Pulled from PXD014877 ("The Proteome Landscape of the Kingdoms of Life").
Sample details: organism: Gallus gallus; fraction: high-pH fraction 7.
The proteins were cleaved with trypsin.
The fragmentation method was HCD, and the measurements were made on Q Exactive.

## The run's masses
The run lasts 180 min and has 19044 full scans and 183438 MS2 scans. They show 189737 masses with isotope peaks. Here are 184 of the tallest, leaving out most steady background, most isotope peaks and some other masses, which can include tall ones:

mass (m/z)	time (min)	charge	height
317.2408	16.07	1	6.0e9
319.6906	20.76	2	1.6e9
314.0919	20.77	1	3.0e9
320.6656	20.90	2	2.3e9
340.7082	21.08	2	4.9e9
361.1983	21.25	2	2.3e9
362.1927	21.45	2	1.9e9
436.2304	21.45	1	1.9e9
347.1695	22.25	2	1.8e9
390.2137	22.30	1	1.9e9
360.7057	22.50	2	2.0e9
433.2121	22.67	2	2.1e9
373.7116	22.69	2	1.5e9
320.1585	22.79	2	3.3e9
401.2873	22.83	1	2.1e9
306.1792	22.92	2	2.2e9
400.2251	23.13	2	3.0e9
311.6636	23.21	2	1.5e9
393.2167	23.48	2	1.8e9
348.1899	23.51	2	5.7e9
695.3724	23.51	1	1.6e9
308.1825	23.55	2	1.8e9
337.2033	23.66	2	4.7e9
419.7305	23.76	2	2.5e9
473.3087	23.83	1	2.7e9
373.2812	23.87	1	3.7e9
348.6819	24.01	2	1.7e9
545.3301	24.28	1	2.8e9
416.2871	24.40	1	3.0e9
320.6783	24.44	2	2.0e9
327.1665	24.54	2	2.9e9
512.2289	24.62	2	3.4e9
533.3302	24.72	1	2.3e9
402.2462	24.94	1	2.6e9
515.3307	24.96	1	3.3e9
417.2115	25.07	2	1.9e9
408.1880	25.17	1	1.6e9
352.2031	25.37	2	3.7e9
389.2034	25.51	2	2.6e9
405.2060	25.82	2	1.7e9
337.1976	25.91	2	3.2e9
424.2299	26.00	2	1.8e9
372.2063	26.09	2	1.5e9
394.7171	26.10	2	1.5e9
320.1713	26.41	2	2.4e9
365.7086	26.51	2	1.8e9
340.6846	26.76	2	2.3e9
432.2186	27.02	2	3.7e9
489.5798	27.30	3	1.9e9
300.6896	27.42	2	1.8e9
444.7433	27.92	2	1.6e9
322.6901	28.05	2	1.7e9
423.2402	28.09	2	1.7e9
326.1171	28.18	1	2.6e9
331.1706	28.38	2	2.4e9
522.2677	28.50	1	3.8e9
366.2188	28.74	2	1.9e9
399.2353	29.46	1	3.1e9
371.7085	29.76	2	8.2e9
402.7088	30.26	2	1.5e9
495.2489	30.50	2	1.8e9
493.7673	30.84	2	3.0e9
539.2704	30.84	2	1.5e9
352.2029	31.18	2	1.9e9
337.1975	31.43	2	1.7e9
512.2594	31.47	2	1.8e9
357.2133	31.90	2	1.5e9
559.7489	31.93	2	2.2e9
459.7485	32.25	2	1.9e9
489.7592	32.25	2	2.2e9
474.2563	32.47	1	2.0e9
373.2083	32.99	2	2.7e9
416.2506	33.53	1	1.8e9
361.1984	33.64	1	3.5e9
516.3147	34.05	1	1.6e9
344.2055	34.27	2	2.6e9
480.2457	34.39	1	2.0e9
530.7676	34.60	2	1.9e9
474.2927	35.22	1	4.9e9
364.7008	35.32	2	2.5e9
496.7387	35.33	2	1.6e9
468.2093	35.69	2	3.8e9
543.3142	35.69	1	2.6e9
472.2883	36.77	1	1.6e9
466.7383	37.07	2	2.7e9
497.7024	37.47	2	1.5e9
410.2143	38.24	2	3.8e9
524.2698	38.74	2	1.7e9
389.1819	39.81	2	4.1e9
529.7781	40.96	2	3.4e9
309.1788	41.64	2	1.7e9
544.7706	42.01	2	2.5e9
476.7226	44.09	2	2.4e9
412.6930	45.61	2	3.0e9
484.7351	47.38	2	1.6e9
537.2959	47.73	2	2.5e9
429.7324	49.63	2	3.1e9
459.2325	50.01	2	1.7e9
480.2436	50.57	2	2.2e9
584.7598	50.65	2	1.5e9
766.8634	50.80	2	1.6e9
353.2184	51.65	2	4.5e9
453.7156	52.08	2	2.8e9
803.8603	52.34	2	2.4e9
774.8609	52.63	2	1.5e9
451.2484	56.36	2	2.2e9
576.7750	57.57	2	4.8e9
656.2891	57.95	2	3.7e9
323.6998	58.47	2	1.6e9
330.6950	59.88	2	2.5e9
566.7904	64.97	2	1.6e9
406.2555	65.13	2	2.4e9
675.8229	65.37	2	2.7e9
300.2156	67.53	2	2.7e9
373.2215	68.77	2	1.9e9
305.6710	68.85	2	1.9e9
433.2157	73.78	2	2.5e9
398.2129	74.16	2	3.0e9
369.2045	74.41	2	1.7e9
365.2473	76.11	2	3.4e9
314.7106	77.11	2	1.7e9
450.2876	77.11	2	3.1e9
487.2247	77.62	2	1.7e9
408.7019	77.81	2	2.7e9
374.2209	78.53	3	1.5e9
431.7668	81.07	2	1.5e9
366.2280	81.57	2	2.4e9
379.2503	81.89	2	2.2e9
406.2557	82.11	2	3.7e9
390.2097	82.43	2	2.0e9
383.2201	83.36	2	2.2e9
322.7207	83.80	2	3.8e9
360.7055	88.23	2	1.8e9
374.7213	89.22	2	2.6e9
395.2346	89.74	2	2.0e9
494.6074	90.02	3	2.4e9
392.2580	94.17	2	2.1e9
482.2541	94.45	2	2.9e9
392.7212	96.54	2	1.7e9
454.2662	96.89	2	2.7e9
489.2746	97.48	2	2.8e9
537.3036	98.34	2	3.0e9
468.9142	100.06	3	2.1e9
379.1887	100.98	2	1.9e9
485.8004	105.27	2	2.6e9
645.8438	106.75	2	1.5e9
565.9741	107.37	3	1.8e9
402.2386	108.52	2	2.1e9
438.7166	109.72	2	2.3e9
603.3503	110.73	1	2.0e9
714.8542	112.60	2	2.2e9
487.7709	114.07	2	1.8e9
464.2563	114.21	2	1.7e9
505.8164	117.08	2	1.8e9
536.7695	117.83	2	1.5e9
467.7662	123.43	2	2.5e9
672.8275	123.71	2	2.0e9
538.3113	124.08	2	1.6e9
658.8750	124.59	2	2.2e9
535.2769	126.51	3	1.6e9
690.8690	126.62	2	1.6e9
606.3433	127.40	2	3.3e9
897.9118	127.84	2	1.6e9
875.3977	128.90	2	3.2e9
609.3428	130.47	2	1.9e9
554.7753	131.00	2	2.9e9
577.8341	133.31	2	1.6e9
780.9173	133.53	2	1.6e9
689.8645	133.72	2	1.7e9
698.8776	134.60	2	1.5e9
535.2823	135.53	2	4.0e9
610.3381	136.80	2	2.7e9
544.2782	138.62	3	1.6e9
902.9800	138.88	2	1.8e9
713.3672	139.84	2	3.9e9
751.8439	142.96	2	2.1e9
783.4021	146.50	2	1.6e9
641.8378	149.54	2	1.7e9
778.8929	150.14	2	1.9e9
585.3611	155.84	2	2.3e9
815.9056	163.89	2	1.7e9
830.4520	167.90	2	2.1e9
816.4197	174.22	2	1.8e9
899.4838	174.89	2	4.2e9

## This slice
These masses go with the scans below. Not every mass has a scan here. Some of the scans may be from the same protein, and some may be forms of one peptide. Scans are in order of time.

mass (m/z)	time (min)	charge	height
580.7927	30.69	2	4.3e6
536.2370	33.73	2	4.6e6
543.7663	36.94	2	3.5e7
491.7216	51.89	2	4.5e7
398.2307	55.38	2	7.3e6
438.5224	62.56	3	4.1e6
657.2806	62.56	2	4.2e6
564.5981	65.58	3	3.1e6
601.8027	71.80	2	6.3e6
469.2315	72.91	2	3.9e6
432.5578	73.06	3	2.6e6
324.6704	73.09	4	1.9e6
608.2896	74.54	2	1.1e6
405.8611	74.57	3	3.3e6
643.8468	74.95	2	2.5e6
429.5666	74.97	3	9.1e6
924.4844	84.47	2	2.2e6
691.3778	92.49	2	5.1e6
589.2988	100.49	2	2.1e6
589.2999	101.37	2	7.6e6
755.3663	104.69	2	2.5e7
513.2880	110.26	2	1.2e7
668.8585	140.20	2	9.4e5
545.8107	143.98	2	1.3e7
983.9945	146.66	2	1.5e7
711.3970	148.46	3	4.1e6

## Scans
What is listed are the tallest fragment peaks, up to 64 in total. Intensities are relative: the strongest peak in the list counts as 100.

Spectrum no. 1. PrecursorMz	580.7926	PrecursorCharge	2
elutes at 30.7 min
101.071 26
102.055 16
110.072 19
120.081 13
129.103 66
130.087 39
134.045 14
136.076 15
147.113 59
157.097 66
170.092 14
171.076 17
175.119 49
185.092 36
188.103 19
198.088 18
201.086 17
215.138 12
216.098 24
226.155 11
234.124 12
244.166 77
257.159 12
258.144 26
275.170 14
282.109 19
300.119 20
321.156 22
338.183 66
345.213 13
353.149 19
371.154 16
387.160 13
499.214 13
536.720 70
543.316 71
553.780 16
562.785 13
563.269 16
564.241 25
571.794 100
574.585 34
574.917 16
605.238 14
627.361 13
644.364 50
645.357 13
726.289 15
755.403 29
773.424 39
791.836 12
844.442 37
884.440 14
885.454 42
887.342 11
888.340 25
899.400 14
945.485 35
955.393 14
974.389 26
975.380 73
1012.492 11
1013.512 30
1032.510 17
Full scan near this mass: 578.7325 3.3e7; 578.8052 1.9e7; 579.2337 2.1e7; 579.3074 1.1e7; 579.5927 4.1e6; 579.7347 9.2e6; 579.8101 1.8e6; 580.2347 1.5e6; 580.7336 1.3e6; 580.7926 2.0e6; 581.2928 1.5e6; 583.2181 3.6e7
Fragment annotation: 147.113 is y1, 244.166 is y2, 345.213 is y3, 543.316 is y5, 644.364 is y6, 844.442 is y8, 945.485 is y9, 1032.510 is y10, 216.098 is b2, 129.103 is y1-18, 130.087 is y1-17, 226.155 is y2-18, 755.403 is y7-18, 198.088 is b2-18, 300.119 is b3-17, 371.154 is b4-17, 499.214 is b5-18, 899.400 is b9-18, 101.071 is a1, 188.103 is a2, 571.794 is precursor-18^2, 102.055 is imm E
First choice: QSTAETPTTPK, 0.99
Protein: Calcineurin-binding protein cabin-1 (CABIN1, A0A8V1ACV9)

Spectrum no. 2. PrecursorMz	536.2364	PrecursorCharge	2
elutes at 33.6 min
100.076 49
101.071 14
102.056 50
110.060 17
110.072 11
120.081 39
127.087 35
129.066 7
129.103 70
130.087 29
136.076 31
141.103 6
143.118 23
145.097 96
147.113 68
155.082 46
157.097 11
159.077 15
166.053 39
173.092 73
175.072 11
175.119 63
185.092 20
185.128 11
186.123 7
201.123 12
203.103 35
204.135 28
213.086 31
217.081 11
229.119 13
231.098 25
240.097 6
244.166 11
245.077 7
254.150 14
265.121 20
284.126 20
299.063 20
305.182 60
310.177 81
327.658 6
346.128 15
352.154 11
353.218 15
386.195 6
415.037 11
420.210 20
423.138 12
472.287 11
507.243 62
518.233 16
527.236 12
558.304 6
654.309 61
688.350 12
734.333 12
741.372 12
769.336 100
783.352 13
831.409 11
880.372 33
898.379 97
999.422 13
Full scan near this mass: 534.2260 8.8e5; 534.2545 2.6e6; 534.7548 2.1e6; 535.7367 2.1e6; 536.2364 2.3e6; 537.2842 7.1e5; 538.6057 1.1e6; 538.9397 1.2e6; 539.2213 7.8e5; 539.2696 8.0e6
Fragment annotation: 147.113 is y1, 204.135 is y2, 305.182 is y3, 420.210 is y4, 507.243 is y5, 654.309 is y6, 327.658 is y6^2, 769.336 is y7, 898.379 is y8, 999.422 is y9, 173.092 is b2, 129.103 is y1-18, 130.087 is y1-17, 186.123 is y2-18, 880.372 is y8-18, 155.082 is b2-18, 284.126 is b3-18, 145.097 is a2, 159.077 is internal TG, 203.103 is internal TE-28, 213.086 is internal TE-18, 217.081 is internal DT, 231.098 is internal TE, 245.077 is internal ED, 346.128 is internal TED, 102.056 is imm E, 120.081 is imm F
First choice: ATEDFSDTGK picked at isotope +1, 0.99
Protein: TruB pseudouridine synthase family member 2 (TRUB2, F1NEP1)

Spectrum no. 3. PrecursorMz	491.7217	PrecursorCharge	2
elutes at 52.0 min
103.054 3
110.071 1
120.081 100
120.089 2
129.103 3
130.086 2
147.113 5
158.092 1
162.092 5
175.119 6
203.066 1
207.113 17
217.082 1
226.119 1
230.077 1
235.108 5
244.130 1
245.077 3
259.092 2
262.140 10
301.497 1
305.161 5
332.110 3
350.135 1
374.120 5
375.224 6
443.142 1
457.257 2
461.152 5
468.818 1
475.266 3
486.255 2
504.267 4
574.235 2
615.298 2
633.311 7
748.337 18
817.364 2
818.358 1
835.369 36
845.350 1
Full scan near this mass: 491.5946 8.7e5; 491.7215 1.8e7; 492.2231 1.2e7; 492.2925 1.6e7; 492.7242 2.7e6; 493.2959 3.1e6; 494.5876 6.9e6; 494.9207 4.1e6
Fragment annotation: 147.113 is y1, 262.140 is y2, 375.224 is y3, 504.267 is y4, 633.311 is y5, 748.337 is y6, 835.369 is y7, 235.108 is b2, 350.135 is b3, 129.103 is y1-18, 130.086 is y1-17, 244.130 is y2-18, 486.255 is y4-18, 615.298 is y5-18, 817.364 is y7-18, 207.113 is a2, 203.066 is internal SD, 217.082 is internal DE-28, 245.077 is internal DE, 259.092 is internal EE, 332.110 is internal SDE, 374.120 is internal DEE, 461.152 is internal SDEE, 120.081 is imm F
First choice: FSDEELDK, 0.99
Protein: Receptor-associated protein (rap, O57378)

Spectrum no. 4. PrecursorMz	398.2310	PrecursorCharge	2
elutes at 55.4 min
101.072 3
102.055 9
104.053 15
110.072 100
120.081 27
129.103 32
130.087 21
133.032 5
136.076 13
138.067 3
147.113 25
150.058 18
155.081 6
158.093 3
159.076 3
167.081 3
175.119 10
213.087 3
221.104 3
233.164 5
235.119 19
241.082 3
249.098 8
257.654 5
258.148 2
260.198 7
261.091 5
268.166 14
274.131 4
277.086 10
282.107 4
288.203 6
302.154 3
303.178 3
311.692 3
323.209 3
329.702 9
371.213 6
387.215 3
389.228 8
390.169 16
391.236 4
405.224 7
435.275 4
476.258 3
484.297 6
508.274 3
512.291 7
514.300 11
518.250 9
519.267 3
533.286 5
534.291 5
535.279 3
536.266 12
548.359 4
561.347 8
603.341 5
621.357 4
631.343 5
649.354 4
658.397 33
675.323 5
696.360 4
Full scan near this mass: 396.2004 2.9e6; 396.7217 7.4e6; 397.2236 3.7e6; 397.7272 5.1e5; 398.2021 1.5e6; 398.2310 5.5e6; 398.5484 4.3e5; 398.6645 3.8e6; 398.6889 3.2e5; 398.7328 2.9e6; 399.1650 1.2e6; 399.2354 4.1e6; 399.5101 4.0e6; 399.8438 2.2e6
Fragment annotation: 147.113 is y1, 260.198 is y2, 391.236 is y3, 561.347 is y5, 658.397 is y6, 329.702 is y6^2, 235.119 is b2, 405.224 is b4, 536.266 is b5, 649.354 is b6, 129.103 is y1-18, 130.087 is y1-17, 274.131 is b3-18, 387.215 is b4-18, 518.250 is b5-18, 631.343 is b6-18, 508.274 is a5, 621.357 is a6, 389.228 is precursor-18^2, 155.081 is internal PG, 268.166 is internal PGL, 302.154 is internal GLM, 512.291 is internal PGLML, 104.053 is imm M, 110.072 is imm H
First choice: HPGLMLK, 0.98
Protein: Calcineurin-binding protein cabin-1 (CABIN1, A0A8V1ACV9)

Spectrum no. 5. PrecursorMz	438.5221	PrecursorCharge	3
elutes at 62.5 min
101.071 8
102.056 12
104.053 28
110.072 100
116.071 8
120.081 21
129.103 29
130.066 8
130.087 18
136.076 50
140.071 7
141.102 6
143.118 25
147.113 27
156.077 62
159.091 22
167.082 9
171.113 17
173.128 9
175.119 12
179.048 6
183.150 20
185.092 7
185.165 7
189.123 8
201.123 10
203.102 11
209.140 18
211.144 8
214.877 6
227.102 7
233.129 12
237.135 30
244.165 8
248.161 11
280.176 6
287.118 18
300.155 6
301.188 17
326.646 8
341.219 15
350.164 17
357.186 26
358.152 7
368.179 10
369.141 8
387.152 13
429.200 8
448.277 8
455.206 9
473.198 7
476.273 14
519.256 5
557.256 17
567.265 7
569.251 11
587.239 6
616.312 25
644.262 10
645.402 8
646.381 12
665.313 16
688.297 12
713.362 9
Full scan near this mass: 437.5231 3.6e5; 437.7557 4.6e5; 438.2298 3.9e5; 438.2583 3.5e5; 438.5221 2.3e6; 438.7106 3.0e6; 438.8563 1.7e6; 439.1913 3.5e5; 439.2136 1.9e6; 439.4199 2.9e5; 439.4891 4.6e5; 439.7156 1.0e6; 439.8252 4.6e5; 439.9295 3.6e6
Fragment annotation: 156.077 is y1, 287.118 is y2, 473.198 is y3, 587.239 is y4, 644.262 is y5, 237.135 is b2, 368.179 is b3, 455.206 is b4, 569.251 is b5, 350.164 is b3-18, 326.646 is b6-18^2, 209.140 is a2, 358.152 is internal GNW, 104.053 is imm M, 110.072 is imm H, 159.091 is imm W
First choice: HVMSNTGNWMH, 0.99
Protein: Nucleoporin NUP53 (NUP35, A0A8V0Y885)

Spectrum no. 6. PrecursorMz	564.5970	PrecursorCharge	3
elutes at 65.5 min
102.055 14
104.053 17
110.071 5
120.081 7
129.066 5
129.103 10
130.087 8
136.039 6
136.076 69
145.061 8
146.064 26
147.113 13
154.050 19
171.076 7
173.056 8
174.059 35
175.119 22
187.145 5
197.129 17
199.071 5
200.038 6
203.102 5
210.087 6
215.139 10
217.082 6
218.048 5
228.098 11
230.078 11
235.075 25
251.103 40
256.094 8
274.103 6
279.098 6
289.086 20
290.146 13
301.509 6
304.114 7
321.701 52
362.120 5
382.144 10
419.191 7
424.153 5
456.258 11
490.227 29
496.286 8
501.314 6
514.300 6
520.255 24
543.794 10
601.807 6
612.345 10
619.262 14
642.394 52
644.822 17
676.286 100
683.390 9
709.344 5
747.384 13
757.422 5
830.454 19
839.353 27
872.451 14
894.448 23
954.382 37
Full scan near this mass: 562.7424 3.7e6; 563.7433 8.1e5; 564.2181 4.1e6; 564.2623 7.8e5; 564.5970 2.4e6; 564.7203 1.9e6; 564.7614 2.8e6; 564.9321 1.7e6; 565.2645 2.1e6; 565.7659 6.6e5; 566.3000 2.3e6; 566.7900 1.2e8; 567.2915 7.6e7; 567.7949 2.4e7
Fragment annotation: 147.113 is y1, 642.394 is y5, 321.701 is y5^2, 757.422 is y6, 872.451 is y7, 543.794 is y9^2, 644.822 is y11^2, 709.344 is y12^2, 173.056 is b2, 274.103 is b3, 129.103 is y1-18, 130.087 is y1-17, 256.094 is b3-18, 145.061 is a2, 304.114 is internal SDT, 496.286 is internal PRLE, 102.055 is imm E
First choice: DGTESDTLDDPRLEK picked at isotope +1, 0.99
Protein: Receptor-associated protein (rap, O57378)

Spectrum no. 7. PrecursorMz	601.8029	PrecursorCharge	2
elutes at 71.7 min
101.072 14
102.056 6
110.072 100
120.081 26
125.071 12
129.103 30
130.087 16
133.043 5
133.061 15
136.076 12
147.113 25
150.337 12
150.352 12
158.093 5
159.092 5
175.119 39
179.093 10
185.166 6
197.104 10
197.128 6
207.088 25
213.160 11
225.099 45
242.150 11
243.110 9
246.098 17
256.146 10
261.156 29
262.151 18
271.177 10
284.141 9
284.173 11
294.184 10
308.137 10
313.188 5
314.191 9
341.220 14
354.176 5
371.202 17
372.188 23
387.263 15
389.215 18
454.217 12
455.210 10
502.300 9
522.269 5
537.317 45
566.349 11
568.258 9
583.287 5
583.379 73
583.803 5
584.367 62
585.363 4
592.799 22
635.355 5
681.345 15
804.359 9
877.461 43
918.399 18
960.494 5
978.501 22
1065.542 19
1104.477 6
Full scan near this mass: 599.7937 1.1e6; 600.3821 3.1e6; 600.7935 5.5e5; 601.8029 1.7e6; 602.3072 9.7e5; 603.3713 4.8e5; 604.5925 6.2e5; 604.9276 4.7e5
Fragment annotation: 147.113 is y1, 294.184 is y2, 454.217 is y3, 568.258 is y4, 681.345 is y5, 877.461 is y7, 978.501 is y8, 1065.542 is y9, 225.099 is b2, 522.269 is b5, 635.355 is b6, 455.210 is b8^2, 129.103 is y1-18, 130.087 is y1-17, 960.494 is y8-18, 207.088 is b2-18, 308.137 is b3-18, 197.104 is a2, 592.799 is precursor-18^2, 110.072 is imm H, 120.081 is imm F, 133.043 is imm C(cam)
First choice: HSTPVLNC(+57.02)FK, 0.99
Protein: Calcineurin-binding protein cabin-1 (CABIN1, A0A8V1ACV9)

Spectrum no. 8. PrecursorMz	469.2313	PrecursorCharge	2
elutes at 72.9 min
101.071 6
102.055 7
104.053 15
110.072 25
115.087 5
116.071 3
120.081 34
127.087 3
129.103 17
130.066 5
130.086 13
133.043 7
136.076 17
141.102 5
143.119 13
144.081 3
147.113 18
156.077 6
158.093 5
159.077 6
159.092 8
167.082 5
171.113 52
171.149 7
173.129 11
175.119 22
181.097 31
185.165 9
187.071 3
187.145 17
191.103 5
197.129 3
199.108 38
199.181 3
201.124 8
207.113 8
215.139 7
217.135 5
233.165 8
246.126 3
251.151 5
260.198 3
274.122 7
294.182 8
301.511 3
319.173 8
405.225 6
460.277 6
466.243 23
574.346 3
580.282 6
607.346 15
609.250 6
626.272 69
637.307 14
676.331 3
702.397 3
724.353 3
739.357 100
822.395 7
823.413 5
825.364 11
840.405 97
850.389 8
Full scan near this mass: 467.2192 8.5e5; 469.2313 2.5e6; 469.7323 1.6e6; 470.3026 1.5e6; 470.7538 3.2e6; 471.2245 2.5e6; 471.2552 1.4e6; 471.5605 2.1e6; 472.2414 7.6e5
Fragment annotation: 175.119 is y1, 319.173 is y3, 466.243 is y4, 626.272 is y5, 739.357 is y6, 840.405 is y7, 199.108 is b2, 158.093 is y1-17, 609.250 is y5-17, 822.395 is y7-18, 181.097 is b2-18, 294.182 is b3-18, 171.113 is a2, 187.145 is internal TL-28, 197.129 is internal TL-18, 215.139 is internal TL, 246.126 is internal LC(+57.02)-28, 274.122 is internal LC(+57.02), 120.081 is imm F, 133.043 is imm C(cam)
First choice: PTLC(+57.02)FSGR, 0.99
Protein: Calcineurin-binding protein cabin-1 (CABIN1, A0A8V1ACV9)

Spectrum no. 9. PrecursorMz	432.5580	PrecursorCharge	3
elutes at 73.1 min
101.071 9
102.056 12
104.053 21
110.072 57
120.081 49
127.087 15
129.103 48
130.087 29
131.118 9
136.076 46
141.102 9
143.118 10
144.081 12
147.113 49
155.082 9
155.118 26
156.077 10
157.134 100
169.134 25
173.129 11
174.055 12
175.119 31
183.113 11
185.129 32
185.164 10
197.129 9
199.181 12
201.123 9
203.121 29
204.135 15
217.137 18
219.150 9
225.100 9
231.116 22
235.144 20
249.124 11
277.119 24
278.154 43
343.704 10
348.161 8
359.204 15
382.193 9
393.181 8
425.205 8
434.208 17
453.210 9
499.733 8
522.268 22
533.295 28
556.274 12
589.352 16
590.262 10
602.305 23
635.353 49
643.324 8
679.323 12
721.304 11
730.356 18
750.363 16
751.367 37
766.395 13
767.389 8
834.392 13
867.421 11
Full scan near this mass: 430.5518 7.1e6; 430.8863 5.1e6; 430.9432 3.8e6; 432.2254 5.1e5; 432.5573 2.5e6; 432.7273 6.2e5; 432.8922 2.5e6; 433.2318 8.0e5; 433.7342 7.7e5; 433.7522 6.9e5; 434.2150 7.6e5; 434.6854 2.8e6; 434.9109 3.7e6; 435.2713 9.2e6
Fragment annotation: 147.113 is y1, 278.154 is y2, 393.181 is y3, 643.324 is y5, 730.356 is y6, 867.421 is y7, 434.208 is y7^2, 499.733 is y8^2, 556.274 is y9^2, 185.129 is b2, 129.103 is y1-18, 130.087 is y1-17, 425.205 is y7-18^2, 157.134 is a2, 382.193 is internal LMH, 453.210 is internal SHID, 104.053 is imm M, 110.072 is imm H
First choice: ALLMHSHIDMK, 0.99
Protein: TruB pseudouridine synthase family member 2 (TRUB2, F1NEP1)

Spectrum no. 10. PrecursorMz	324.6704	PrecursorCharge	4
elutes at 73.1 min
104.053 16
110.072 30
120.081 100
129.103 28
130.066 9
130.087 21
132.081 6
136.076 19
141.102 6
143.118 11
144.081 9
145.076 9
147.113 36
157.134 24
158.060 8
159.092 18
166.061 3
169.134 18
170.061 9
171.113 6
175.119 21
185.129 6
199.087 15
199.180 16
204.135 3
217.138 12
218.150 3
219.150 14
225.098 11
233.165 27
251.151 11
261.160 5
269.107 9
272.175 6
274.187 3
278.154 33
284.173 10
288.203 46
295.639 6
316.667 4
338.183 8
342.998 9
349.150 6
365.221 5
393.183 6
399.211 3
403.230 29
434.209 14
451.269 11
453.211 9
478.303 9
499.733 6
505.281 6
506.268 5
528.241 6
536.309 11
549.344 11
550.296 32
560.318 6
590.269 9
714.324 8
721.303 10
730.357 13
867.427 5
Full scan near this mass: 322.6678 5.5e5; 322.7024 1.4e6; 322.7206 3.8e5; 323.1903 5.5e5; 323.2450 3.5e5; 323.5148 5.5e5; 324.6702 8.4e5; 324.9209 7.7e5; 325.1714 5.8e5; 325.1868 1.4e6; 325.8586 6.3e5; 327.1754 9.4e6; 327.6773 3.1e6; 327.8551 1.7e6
Same neutral mass as scan 9, at another charge and at about the same time. The peaks in common include that scan's b2, y1, y2, y3, y6, y7^2 and y8^2.
Fragment annotation: 147.113 is y1, 278.154 is y2, 393.183 is y3, 506.268 is y4, 730.357 is y6, 434.209 is y7^2, 499.733 is y8^2, 185.129 is b2, 129.103 is y1-18, 130.087 is y1-17, 157.134 is a2, 338.183 is internal SHI, 453.211 is internal SHID, 104.053 is imm M, 110.072 is imm H
First choice: ALLMHSHIDMK, 0.99
Protein: TruB pseudouridine synthase family member 2 (TRUB2, F1NEP1)

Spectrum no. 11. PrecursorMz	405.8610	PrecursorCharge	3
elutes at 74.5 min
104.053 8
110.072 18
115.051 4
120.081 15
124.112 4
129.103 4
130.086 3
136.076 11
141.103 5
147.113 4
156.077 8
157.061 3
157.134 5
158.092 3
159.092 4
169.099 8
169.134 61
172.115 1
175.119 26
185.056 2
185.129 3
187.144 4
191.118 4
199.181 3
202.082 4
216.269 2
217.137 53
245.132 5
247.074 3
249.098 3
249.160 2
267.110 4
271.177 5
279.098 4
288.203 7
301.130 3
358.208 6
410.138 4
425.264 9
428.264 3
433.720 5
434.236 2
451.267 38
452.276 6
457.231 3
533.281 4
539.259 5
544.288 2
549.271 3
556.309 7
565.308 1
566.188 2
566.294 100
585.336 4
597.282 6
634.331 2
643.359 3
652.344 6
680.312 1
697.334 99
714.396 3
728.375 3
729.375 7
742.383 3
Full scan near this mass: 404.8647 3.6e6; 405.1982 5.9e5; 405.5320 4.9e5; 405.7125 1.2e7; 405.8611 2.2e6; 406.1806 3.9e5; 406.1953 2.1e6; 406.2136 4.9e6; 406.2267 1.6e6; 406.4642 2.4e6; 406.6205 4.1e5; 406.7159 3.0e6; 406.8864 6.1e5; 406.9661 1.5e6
Fragment annotation: 175.119 is y1, 288.203 is y2, 425.264 is y3, 556.309 is y4, 742.383 is y5, 457.231 is y7^2, 202.082 is b2, 158.092 is y1-17, 271.177 is y2-17, 185.056 is b2-17, 104.053 is imm M, 110.072 is imm H, 159.092 is imm W
First choice: SNTGNWMHIR, 0.95
Protein: Nucleoporin NUP53 (NUP35, A0A8V0Y885)

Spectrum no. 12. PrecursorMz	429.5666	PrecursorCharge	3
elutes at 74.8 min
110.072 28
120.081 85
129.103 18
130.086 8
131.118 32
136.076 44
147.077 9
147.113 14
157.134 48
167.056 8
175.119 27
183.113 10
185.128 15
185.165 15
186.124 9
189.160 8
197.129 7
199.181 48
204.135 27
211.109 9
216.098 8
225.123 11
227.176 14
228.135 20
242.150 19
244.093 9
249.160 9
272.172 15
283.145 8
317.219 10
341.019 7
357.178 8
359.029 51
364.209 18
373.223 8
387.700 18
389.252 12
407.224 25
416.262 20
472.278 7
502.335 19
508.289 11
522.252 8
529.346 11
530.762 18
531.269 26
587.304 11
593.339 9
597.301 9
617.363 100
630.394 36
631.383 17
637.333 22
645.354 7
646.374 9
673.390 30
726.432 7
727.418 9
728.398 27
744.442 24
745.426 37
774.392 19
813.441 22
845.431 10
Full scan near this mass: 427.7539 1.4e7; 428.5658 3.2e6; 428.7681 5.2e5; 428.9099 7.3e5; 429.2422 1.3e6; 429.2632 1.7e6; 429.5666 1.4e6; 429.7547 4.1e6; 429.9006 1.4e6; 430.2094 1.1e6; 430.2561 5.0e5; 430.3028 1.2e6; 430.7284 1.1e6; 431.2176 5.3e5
Fragment annotation: 175.119 is y1, 508.289 is y4, 637.333 is y5, 774.392 is y6, 387.700 is y6^2, 845.431 is y7, 530.762 is y9^2, 587.304 is y10^2, 227.176 is b2, 522.252 is y9-17^2, 199.181 is a2, 110.072 is imm H, 136.076 is imm Y
First choice: LLNTAHEYLGR, 0.99
Protein: Calcineurin-binding protein cabin-1 (CABIN1, A0A8V1ACV9)

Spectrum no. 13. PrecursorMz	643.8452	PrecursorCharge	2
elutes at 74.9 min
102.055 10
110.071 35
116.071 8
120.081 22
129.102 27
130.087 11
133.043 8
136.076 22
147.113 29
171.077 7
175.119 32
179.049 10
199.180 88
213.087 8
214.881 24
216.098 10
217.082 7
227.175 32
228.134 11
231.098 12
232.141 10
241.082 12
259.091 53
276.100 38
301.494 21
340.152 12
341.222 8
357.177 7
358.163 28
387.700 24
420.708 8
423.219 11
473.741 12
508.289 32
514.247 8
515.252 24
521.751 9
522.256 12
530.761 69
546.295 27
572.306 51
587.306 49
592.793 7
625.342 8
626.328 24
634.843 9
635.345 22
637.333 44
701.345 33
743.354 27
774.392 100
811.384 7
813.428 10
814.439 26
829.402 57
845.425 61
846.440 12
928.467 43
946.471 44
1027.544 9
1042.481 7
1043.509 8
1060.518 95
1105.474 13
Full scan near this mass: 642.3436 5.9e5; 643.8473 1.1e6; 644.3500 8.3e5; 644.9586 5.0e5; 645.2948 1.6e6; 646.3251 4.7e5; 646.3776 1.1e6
Same neutral mass as scan 12, at another charge and at about the same time. Shared peaks include that scan's y1, y4, y5, y6, y6^2, y7, y9^2 and y10^2.
Fragment annotation: 175.119 is y1, 232.141 is y2, 508.289 is y4, 637.333 is y5, 774.392 is y6, 387.700 is y6^2, 845.425 is y7, 423.219 is y7^2, 946.471 is y8, 473.741 is y8^2, 1060.518 is y9, 530.761 is y9^2, 587.306 is y10^2, 227.175 is b2, 341.222 is b3, 928.467 is y8-18, 521.751 is y9-18^2, 522.256 is y9-17^2, 199.180 is a2, 634.843 is precursor-18^2, 216.098 is internal NT, 228.134 is internal LN, 102.055 is imm E, 110.071 is imm H, 136.076 is imm Y
First choice: LLNTAHEYLGR, 0.99
Protein: Calcineurin-binding protein cabin-1 (CABIN1, A0A8V1ACV9)

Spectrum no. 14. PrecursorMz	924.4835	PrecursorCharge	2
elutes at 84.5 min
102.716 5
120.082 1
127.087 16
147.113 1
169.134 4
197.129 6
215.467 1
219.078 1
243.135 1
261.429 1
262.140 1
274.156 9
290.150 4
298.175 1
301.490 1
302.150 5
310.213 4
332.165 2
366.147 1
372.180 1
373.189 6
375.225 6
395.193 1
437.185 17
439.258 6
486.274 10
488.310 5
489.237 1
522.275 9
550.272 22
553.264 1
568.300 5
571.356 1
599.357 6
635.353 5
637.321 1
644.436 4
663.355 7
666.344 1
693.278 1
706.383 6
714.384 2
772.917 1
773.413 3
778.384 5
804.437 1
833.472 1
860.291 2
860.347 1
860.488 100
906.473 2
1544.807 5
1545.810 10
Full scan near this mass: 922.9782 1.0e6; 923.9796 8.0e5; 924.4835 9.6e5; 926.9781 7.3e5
Fragment annotation: none
First choice: no confident match

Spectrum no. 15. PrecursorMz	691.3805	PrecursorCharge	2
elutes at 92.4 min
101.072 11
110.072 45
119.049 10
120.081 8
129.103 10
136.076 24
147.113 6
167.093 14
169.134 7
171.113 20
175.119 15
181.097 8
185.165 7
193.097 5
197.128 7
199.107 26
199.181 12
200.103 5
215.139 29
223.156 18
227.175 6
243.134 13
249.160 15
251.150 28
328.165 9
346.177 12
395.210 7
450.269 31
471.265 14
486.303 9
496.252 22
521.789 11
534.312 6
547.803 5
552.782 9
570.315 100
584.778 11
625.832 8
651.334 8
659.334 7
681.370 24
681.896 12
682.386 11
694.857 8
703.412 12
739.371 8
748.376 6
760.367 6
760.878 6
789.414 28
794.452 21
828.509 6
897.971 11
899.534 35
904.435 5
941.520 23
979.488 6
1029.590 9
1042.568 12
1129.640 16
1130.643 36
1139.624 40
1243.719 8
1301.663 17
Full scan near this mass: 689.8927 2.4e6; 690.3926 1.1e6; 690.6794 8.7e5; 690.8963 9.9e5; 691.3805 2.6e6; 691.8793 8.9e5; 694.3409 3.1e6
Fragment annotation: none
First choice: unassigned

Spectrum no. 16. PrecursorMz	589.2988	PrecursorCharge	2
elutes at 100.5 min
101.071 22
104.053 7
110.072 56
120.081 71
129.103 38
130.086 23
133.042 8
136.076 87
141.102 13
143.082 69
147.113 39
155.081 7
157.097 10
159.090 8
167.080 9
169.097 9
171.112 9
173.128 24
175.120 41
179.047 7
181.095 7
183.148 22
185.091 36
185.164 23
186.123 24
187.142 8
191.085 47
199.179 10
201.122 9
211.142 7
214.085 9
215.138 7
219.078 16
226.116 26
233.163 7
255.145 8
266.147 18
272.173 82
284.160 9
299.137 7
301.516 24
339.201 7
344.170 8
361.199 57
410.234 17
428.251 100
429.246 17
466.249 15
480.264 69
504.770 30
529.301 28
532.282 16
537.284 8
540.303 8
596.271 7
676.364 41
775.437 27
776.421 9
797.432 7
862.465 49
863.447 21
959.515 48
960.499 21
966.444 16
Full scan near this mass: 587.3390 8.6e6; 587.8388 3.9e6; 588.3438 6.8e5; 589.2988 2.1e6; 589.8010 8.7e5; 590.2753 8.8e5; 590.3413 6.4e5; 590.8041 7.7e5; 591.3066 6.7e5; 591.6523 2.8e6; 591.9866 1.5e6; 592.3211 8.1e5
Fragment annotation: 147.113 is y1, 428.251 is y4, 529.301 is y5, 676.364 is y6, 775.437 is y7, 862.465 is y8, 959.515 is y9, 480.264 is y9^2, 219.078 is b2, 129.103 is y1-18, 130.086 is y1-17, 410.234 is y4-18, 191.085 is a2, 284.160 is internal PSV, 104.053 is imm M, 120.081 is imm F
First choice: SMPSVFTPPSK, 0.99
Protein: Nucleoporin NUP53 (NUP35, A0A8V0Y885)

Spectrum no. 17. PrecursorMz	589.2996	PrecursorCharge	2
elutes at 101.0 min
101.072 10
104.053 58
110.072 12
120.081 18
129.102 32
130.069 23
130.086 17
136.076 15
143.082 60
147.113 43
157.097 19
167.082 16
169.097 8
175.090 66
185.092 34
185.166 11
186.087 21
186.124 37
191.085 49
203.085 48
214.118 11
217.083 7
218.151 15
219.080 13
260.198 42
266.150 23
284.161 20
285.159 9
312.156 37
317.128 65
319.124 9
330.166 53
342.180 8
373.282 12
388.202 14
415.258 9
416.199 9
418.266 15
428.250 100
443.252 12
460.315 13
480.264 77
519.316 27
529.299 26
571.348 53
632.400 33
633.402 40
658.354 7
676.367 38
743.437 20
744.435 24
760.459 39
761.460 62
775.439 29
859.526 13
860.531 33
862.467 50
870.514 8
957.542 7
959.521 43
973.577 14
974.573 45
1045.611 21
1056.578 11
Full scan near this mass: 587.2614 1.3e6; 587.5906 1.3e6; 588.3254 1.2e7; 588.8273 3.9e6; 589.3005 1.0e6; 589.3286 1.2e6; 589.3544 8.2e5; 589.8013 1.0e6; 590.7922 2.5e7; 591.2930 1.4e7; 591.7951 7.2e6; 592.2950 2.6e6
The same precursor as scan 16. Shared peaks include that scan's y1, y4, y5, y6, y7, y8, y9 and y9^2.
Fragment annotation: 147.113 is y1, 428.250 is y4, 529.299 is y5, 676.367 is y6, 775.439 is y7, 862.467 is y8, 959.521 is y9, 480.264 is y9^2, 219.080 is b2, 129.102 is y1-18, 130.086 is y1-17, 658.354 is y6-18, 191.085 is a2, 266.150 is internal PSV-18, 284.161 is internal PSV, 104.053 is imm M, 120.081 is imm F
First choice: SMPSVFTPPSK, 0.99
Protein: Nucleoporin NUP53 (NUP35, A0A8V0Y885)

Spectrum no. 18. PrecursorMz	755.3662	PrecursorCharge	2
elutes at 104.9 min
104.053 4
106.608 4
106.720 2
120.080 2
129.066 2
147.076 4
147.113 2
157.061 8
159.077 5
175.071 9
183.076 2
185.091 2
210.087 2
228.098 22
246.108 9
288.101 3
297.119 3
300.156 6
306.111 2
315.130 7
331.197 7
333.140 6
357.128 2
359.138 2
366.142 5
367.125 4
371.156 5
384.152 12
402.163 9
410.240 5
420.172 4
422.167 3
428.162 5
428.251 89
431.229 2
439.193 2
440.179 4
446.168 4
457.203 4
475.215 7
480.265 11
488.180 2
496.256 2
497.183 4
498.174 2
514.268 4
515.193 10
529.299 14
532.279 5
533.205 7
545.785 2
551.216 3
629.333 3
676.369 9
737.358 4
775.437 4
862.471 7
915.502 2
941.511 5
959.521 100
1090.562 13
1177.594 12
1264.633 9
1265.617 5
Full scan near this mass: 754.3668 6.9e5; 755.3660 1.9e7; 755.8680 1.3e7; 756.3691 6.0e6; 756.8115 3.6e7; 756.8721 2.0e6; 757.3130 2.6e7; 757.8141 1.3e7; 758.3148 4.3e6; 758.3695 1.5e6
Compared with scan 17, the neutral mass is about 332.13 Da heavier. Shared peaks include that scan's y1, y4, y5, y6, y7, y8, y9 and y9^2. Moved by the same mass: scan 17's b2 to 551.216 (b6 here).
Fragment annotation: 147.113 is y1, 331.197 is y3, 428.251 is y4, 529.299 is y5, 676.369 is y6, 775.437 is y7, 862.471 is y8, 959.521 is y9, 480.265 is y9^2, 1090.562 is y10, 545.785 is y10^2, 1177.594 is y11, 1264.633 is y12, 175.071 is b2, 246.108 is b3, 333.140 is b4, 420.172 is b5, 551.216 is b6, 410.240 is y4-18, 941.511 is y9-18, 157.061 is b2-18, 228.098 is b3-18, 315.130 is b4-18, 402.163 is b5-18, 533.205 is b6-18, 147.076 is a2, 159.077 is internal SA, 185.091 is internal PS, 288.101 is internal SSM-18, 306.111 is internal SSM, 431.229 is internal PSVF, 532.279 is internal PSVFT, 629.333 is internal PSVFTP, 104.053 is imm M, 120.080 is imm F
First choice: SSASSMPSVFTPPSK, 0.99
Protein: Nucleoporin NUP53 (NUP35, A0A8V0Y885)

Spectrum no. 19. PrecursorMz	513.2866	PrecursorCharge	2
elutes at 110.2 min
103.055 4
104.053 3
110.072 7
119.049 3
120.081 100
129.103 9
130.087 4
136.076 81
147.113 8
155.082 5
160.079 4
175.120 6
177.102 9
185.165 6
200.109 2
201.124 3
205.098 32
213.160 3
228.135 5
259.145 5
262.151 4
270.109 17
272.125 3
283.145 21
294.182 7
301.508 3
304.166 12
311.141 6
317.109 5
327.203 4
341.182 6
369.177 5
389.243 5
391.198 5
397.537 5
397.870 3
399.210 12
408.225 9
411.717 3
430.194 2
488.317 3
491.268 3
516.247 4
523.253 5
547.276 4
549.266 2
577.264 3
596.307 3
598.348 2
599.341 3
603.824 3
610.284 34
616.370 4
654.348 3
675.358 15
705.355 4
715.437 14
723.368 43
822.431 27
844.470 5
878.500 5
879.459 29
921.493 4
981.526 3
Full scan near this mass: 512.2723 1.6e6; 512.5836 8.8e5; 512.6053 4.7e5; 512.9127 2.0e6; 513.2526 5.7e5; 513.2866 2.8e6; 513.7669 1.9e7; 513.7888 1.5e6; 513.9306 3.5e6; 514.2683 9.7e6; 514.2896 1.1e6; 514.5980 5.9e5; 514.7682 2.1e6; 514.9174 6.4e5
Fragment annotation: 147.113 is y1, 389.243 is y3, 488.317 is y4, 616.370 is y5, 715.437 is y6, 878.500 is y7, 311.141 is b2, 879.459 is b7, 129.103 is y1-18, 130.087 is y1-17, 598.348 is y5-18, 599.341 is y5-17, 283.145 is a2, 185.165 is internal VL-28, 213.160 is internal VL, 228.135 is internal VQ, 327.203 is internal VQV, 391.198 is internal YVQ, 120.081 is imm F, 136.076 is imm Y
First choice: FYVQVLEK, 0.99
Protein: Calcineurin-binding protein cabin-1 (CABIN1, A0A8V1ACV9)
Apparently also in the isolation window: FGVLSDNFK, 2+, precursor 513.77. Ions: 205.098 is b2, 294.182 is y2, 304.166 is b3, 408.225 is y3, 523.253 is y4, 610.284 is y5, 723.368 is y6

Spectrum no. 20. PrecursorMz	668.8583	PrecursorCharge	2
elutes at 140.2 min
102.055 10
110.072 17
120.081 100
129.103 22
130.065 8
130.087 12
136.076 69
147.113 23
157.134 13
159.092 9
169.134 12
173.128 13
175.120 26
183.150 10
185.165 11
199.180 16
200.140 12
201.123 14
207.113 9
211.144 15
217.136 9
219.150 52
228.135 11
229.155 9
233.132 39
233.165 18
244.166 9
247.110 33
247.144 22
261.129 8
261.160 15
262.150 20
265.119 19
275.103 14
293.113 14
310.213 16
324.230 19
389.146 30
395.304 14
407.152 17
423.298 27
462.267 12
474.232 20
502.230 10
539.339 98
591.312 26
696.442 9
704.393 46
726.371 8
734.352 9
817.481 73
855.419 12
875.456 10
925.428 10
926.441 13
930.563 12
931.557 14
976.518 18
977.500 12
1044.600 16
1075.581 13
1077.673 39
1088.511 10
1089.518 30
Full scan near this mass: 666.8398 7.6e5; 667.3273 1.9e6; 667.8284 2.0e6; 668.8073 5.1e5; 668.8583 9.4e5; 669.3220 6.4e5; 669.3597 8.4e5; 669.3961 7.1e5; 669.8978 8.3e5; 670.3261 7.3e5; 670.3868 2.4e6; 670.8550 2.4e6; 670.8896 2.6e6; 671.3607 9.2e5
Fragment annotation: 175.120 is y1, 262.150 is y2, 462.267 is y4, 591.312 is y5, 704.393 is y6, 817.481 is y7, 930.563 is y8, 1044.600 is y9, 293.113 is b2, 407.152 is b3, 875.456 is b7, 1075.581 is b9, 275.103 is b2-18, 389.146 is b3-18, 502.230 is b4-18, 102.055 is a1, 265.119 is a2, 136.076 is imm Y
First choice: EYNILLETVSR, 0.99
Protein: Receptor-associated protein (rap, O57378)

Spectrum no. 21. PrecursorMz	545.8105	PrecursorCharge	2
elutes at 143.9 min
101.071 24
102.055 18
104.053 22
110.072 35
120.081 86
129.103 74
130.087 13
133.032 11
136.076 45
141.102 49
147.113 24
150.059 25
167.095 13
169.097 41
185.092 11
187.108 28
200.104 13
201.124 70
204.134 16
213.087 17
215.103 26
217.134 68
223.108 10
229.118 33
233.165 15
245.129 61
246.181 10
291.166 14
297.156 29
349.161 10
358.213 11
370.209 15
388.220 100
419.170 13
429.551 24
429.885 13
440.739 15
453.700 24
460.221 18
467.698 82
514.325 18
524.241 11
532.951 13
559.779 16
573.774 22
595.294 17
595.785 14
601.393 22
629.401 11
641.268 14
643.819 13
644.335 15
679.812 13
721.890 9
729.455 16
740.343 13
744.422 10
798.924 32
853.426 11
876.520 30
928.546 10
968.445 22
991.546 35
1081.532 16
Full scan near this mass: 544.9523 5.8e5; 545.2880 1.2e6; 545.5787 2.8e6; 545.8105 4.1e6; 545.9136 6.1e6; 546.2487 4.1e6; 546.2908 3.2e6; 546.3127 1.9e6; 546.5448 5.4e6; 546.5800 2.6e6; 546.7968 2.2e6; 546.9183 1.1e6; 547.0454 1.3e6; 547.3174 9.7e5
Fragment annotation: 147.113 is y1, 246.181 is y2, 601.393 is y5, 729.455 is y6, 876.520 is y7, 991.546 is y8, 215.103 is b2, 129.103 is y1-18, 130.087 is y1-17, 187.108 is a2, 101.071 is imm Q, 102.055 is imm E, 120.081 is imm F
First choice: VDFQELLVK, 0.99
Protein: Calcineurin-binding protein cabin-1 (CABIN1, A0A8V1ACV9)

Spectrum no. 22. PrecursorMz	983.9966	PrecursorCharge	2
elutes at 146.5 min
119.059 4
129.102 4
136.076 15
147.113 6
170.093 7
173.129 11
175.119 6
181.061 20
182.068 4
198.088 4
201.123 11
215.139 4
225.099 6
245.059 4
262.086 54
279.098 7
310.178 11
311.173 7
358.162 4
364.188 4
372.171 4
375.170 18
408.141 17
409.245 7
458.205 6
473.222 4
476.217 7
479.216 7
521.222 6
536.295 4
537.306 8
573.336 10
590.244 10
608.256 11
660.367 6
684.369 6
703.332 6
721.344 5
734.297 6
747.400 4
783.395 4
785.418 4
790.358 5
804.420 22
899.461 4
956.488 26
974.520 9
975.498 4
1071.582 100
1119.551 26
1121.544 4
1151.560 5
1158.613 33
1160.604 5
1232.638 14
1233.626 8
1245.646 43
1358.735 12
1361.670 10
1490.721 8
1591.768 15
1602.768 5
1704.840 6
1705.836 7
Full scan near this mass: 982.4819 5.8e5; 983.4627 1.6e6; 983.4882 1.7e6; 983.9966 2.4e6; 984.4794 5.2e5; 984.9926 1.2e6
Fragment annotation: 175.119 is y1, 573.336 is y5, 660.367 is y6, 747.400 is y7, 804.420 is y8, 974.520 is y10, 1071.582 is y11, 536.295 is y11^2, 1158.613 is y12, 1245.646 is y13, 1358.735 is y14, 201.123 is b2, 364.188 is b3, 479.216 is b4, 608.256 is b5, 721.344 is b6, 1490.721 is b15, 1704.840 is b17, 590.244 is b5-18, 703.332 is b6-18, 790.358 is b7-18, 173.129 is a2, 215.139 is internal LT, 279.098 is internal YD, 358.162 is internal DEL, 408.141 is internal YDE, 521.222 is internal IYDE, 136.076 is imm Y, 1705.836 is b17+i
First choice: SIYDELSSPGLGSSPLTSR picked at isotope +1, 0.99
Protein: Nucleoporin NUP53 (NUP35, A0A8V0Y885)

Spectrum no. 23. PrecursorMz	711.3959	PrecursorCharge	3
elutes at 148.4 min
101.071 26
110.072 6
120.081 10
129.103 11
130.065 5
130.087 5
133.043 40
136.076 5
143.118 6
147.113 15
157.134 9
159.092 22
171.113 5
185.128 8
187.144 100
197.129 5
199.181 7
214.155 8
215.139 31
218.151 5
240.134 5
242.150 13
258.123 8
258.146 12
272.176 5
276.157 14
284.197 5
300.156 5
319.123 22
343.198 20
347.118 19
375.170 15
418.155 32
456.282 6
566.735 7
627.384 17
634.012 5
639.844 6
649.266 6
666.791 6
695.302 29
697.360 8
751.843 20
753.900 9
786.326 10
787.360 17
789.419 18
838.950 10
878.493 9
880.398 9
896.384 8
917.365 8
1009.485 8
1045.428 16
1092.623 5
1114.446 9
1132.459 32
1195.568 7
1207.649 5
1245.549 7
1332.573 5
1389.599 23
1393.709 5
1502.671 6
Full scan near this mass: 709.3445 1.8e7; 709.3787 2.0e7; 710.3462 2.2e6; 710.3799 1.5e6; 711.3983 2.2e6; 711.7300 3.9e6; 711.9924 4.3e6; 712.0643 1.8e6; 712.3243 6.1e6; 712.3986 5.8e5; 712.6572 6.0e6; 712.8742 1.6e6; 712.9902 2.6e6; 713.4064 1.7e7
Fragment annotation: 147.113 is y1, 218.151 is y2, 627.384 is y6, 878.493 is y8, 1092.623 is y10, 1207.649 is y11, 639.844 is y12^2, 1393.709 is y13, 697.360 is y13^2, 753.900 is y14^2, 789.419 is y15^2, 838.950 is y16^2, 215.139 is b2, 343.198 is b3, 456.282 is b4, 129.103 is y1-18, 130.087 is y1-17, 197.129 is b2-18, 187.144 is a2, 284.197 is internal LVA, 300.156 is internal ALD, 101.071 is imm Q, 110.072 is imm H
First choice: TLQLVALDADTINHPAQLAK, 0.99
Protein: Voltage-dependent L-type calcium channel subunit beta-1 (CACNB1, A0A8V0ZLL3)

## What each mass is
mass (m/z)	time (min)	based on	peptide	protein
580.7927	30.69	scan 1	QSTAETPTTPK	CABIN1
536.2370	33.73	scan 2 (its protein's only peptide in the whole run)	ATEDFSDTGK picked at isotope +1	TRUB2 (rests on one peptide)
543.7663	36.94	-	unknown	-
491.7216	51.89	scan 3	FSDEELDK	rap
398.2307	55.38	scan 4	HPGLMLK	CABIN1
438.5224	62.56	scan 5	HVMSNTGNWMH	NUP35
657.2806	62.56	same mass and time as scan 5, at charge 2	HVMSNTGNWMH	NUP35
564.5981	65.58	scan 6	DGTESDTLDDPRLEK picked at isotope +1	rap
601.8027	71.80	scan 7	HSTPVLNC(+57.02)FK	CABIN1
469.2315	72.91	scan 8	PTLC(+57.02)FSGR	CABIN1
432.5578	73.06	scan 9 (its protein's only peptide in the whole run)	ALLMHSHIDMK	TRUB2 (rests on one peptide)
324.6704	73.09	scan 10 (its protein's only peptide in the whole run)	ALLMHSHIDMK	TRUB2 (rests on one peptide)
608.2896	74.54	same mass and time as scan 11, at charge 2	SNTGNWMHIR	NUP35
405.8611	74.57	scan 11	SNTGNWMHIR	NUP35
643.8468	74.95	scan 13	LLNTAHEYLGR	CABIN1
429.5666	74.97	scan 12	LLNTAHEYLGR	CABIN1
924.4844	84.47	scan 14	unknown	-
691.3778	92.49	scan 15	unknown	-
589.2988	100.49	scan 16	SMPSVFTPPSK	NUP35
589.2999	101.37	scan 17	SMPSVFTPPSK	NUP35
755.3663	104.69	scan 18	SSASSMPSVFTPPSK	NUP35
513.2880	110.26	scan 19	FYVQVLEK	CABIN1
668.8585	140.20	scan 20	EYNILLETVSR	rap
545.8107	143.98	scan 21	VDFQELLVK	CABIN1
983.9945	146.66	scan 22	SIYDELSSPGLGSSPLTSR picked at isotope +1	NUP35
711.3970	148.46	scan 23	TLQLVALDADTINHPAQLAK	CACNB1

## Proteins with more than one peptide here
- Scans 1, 4, 7, 8, 12, 13, 19 and 21: 7 peptides of Calcineurin-binding protein cabin-1 (CABIN1, A0A8V1ACV9). These scans cover residues 85-91, 412-420, 717-724, 889-899, 913-920, 1119-1128 and 1905-1915 of its 2180 residues.
- Scans 2, 9 and 10: 2 peptides of TruB pseudouridine synthase family member 2 (TRUB2, F1NEP1). These scans cover residues 220-229 and 258-268 of its 402 residues.
- Scans 3, 6 and 20: 3 peptides of Receptor-associated protein (rap, O57378). These scans cover residues 129-143, 154-161 and 175-185 of its 348 residues.
- Scans 5, 11, 16, 17, 18 and 22: 5 peptides of Nucleoporin NUP53 (NUP35, A0A8V0Y885). These scans cover residues 96-114, 206-218 and 259-273 of its 330 residues.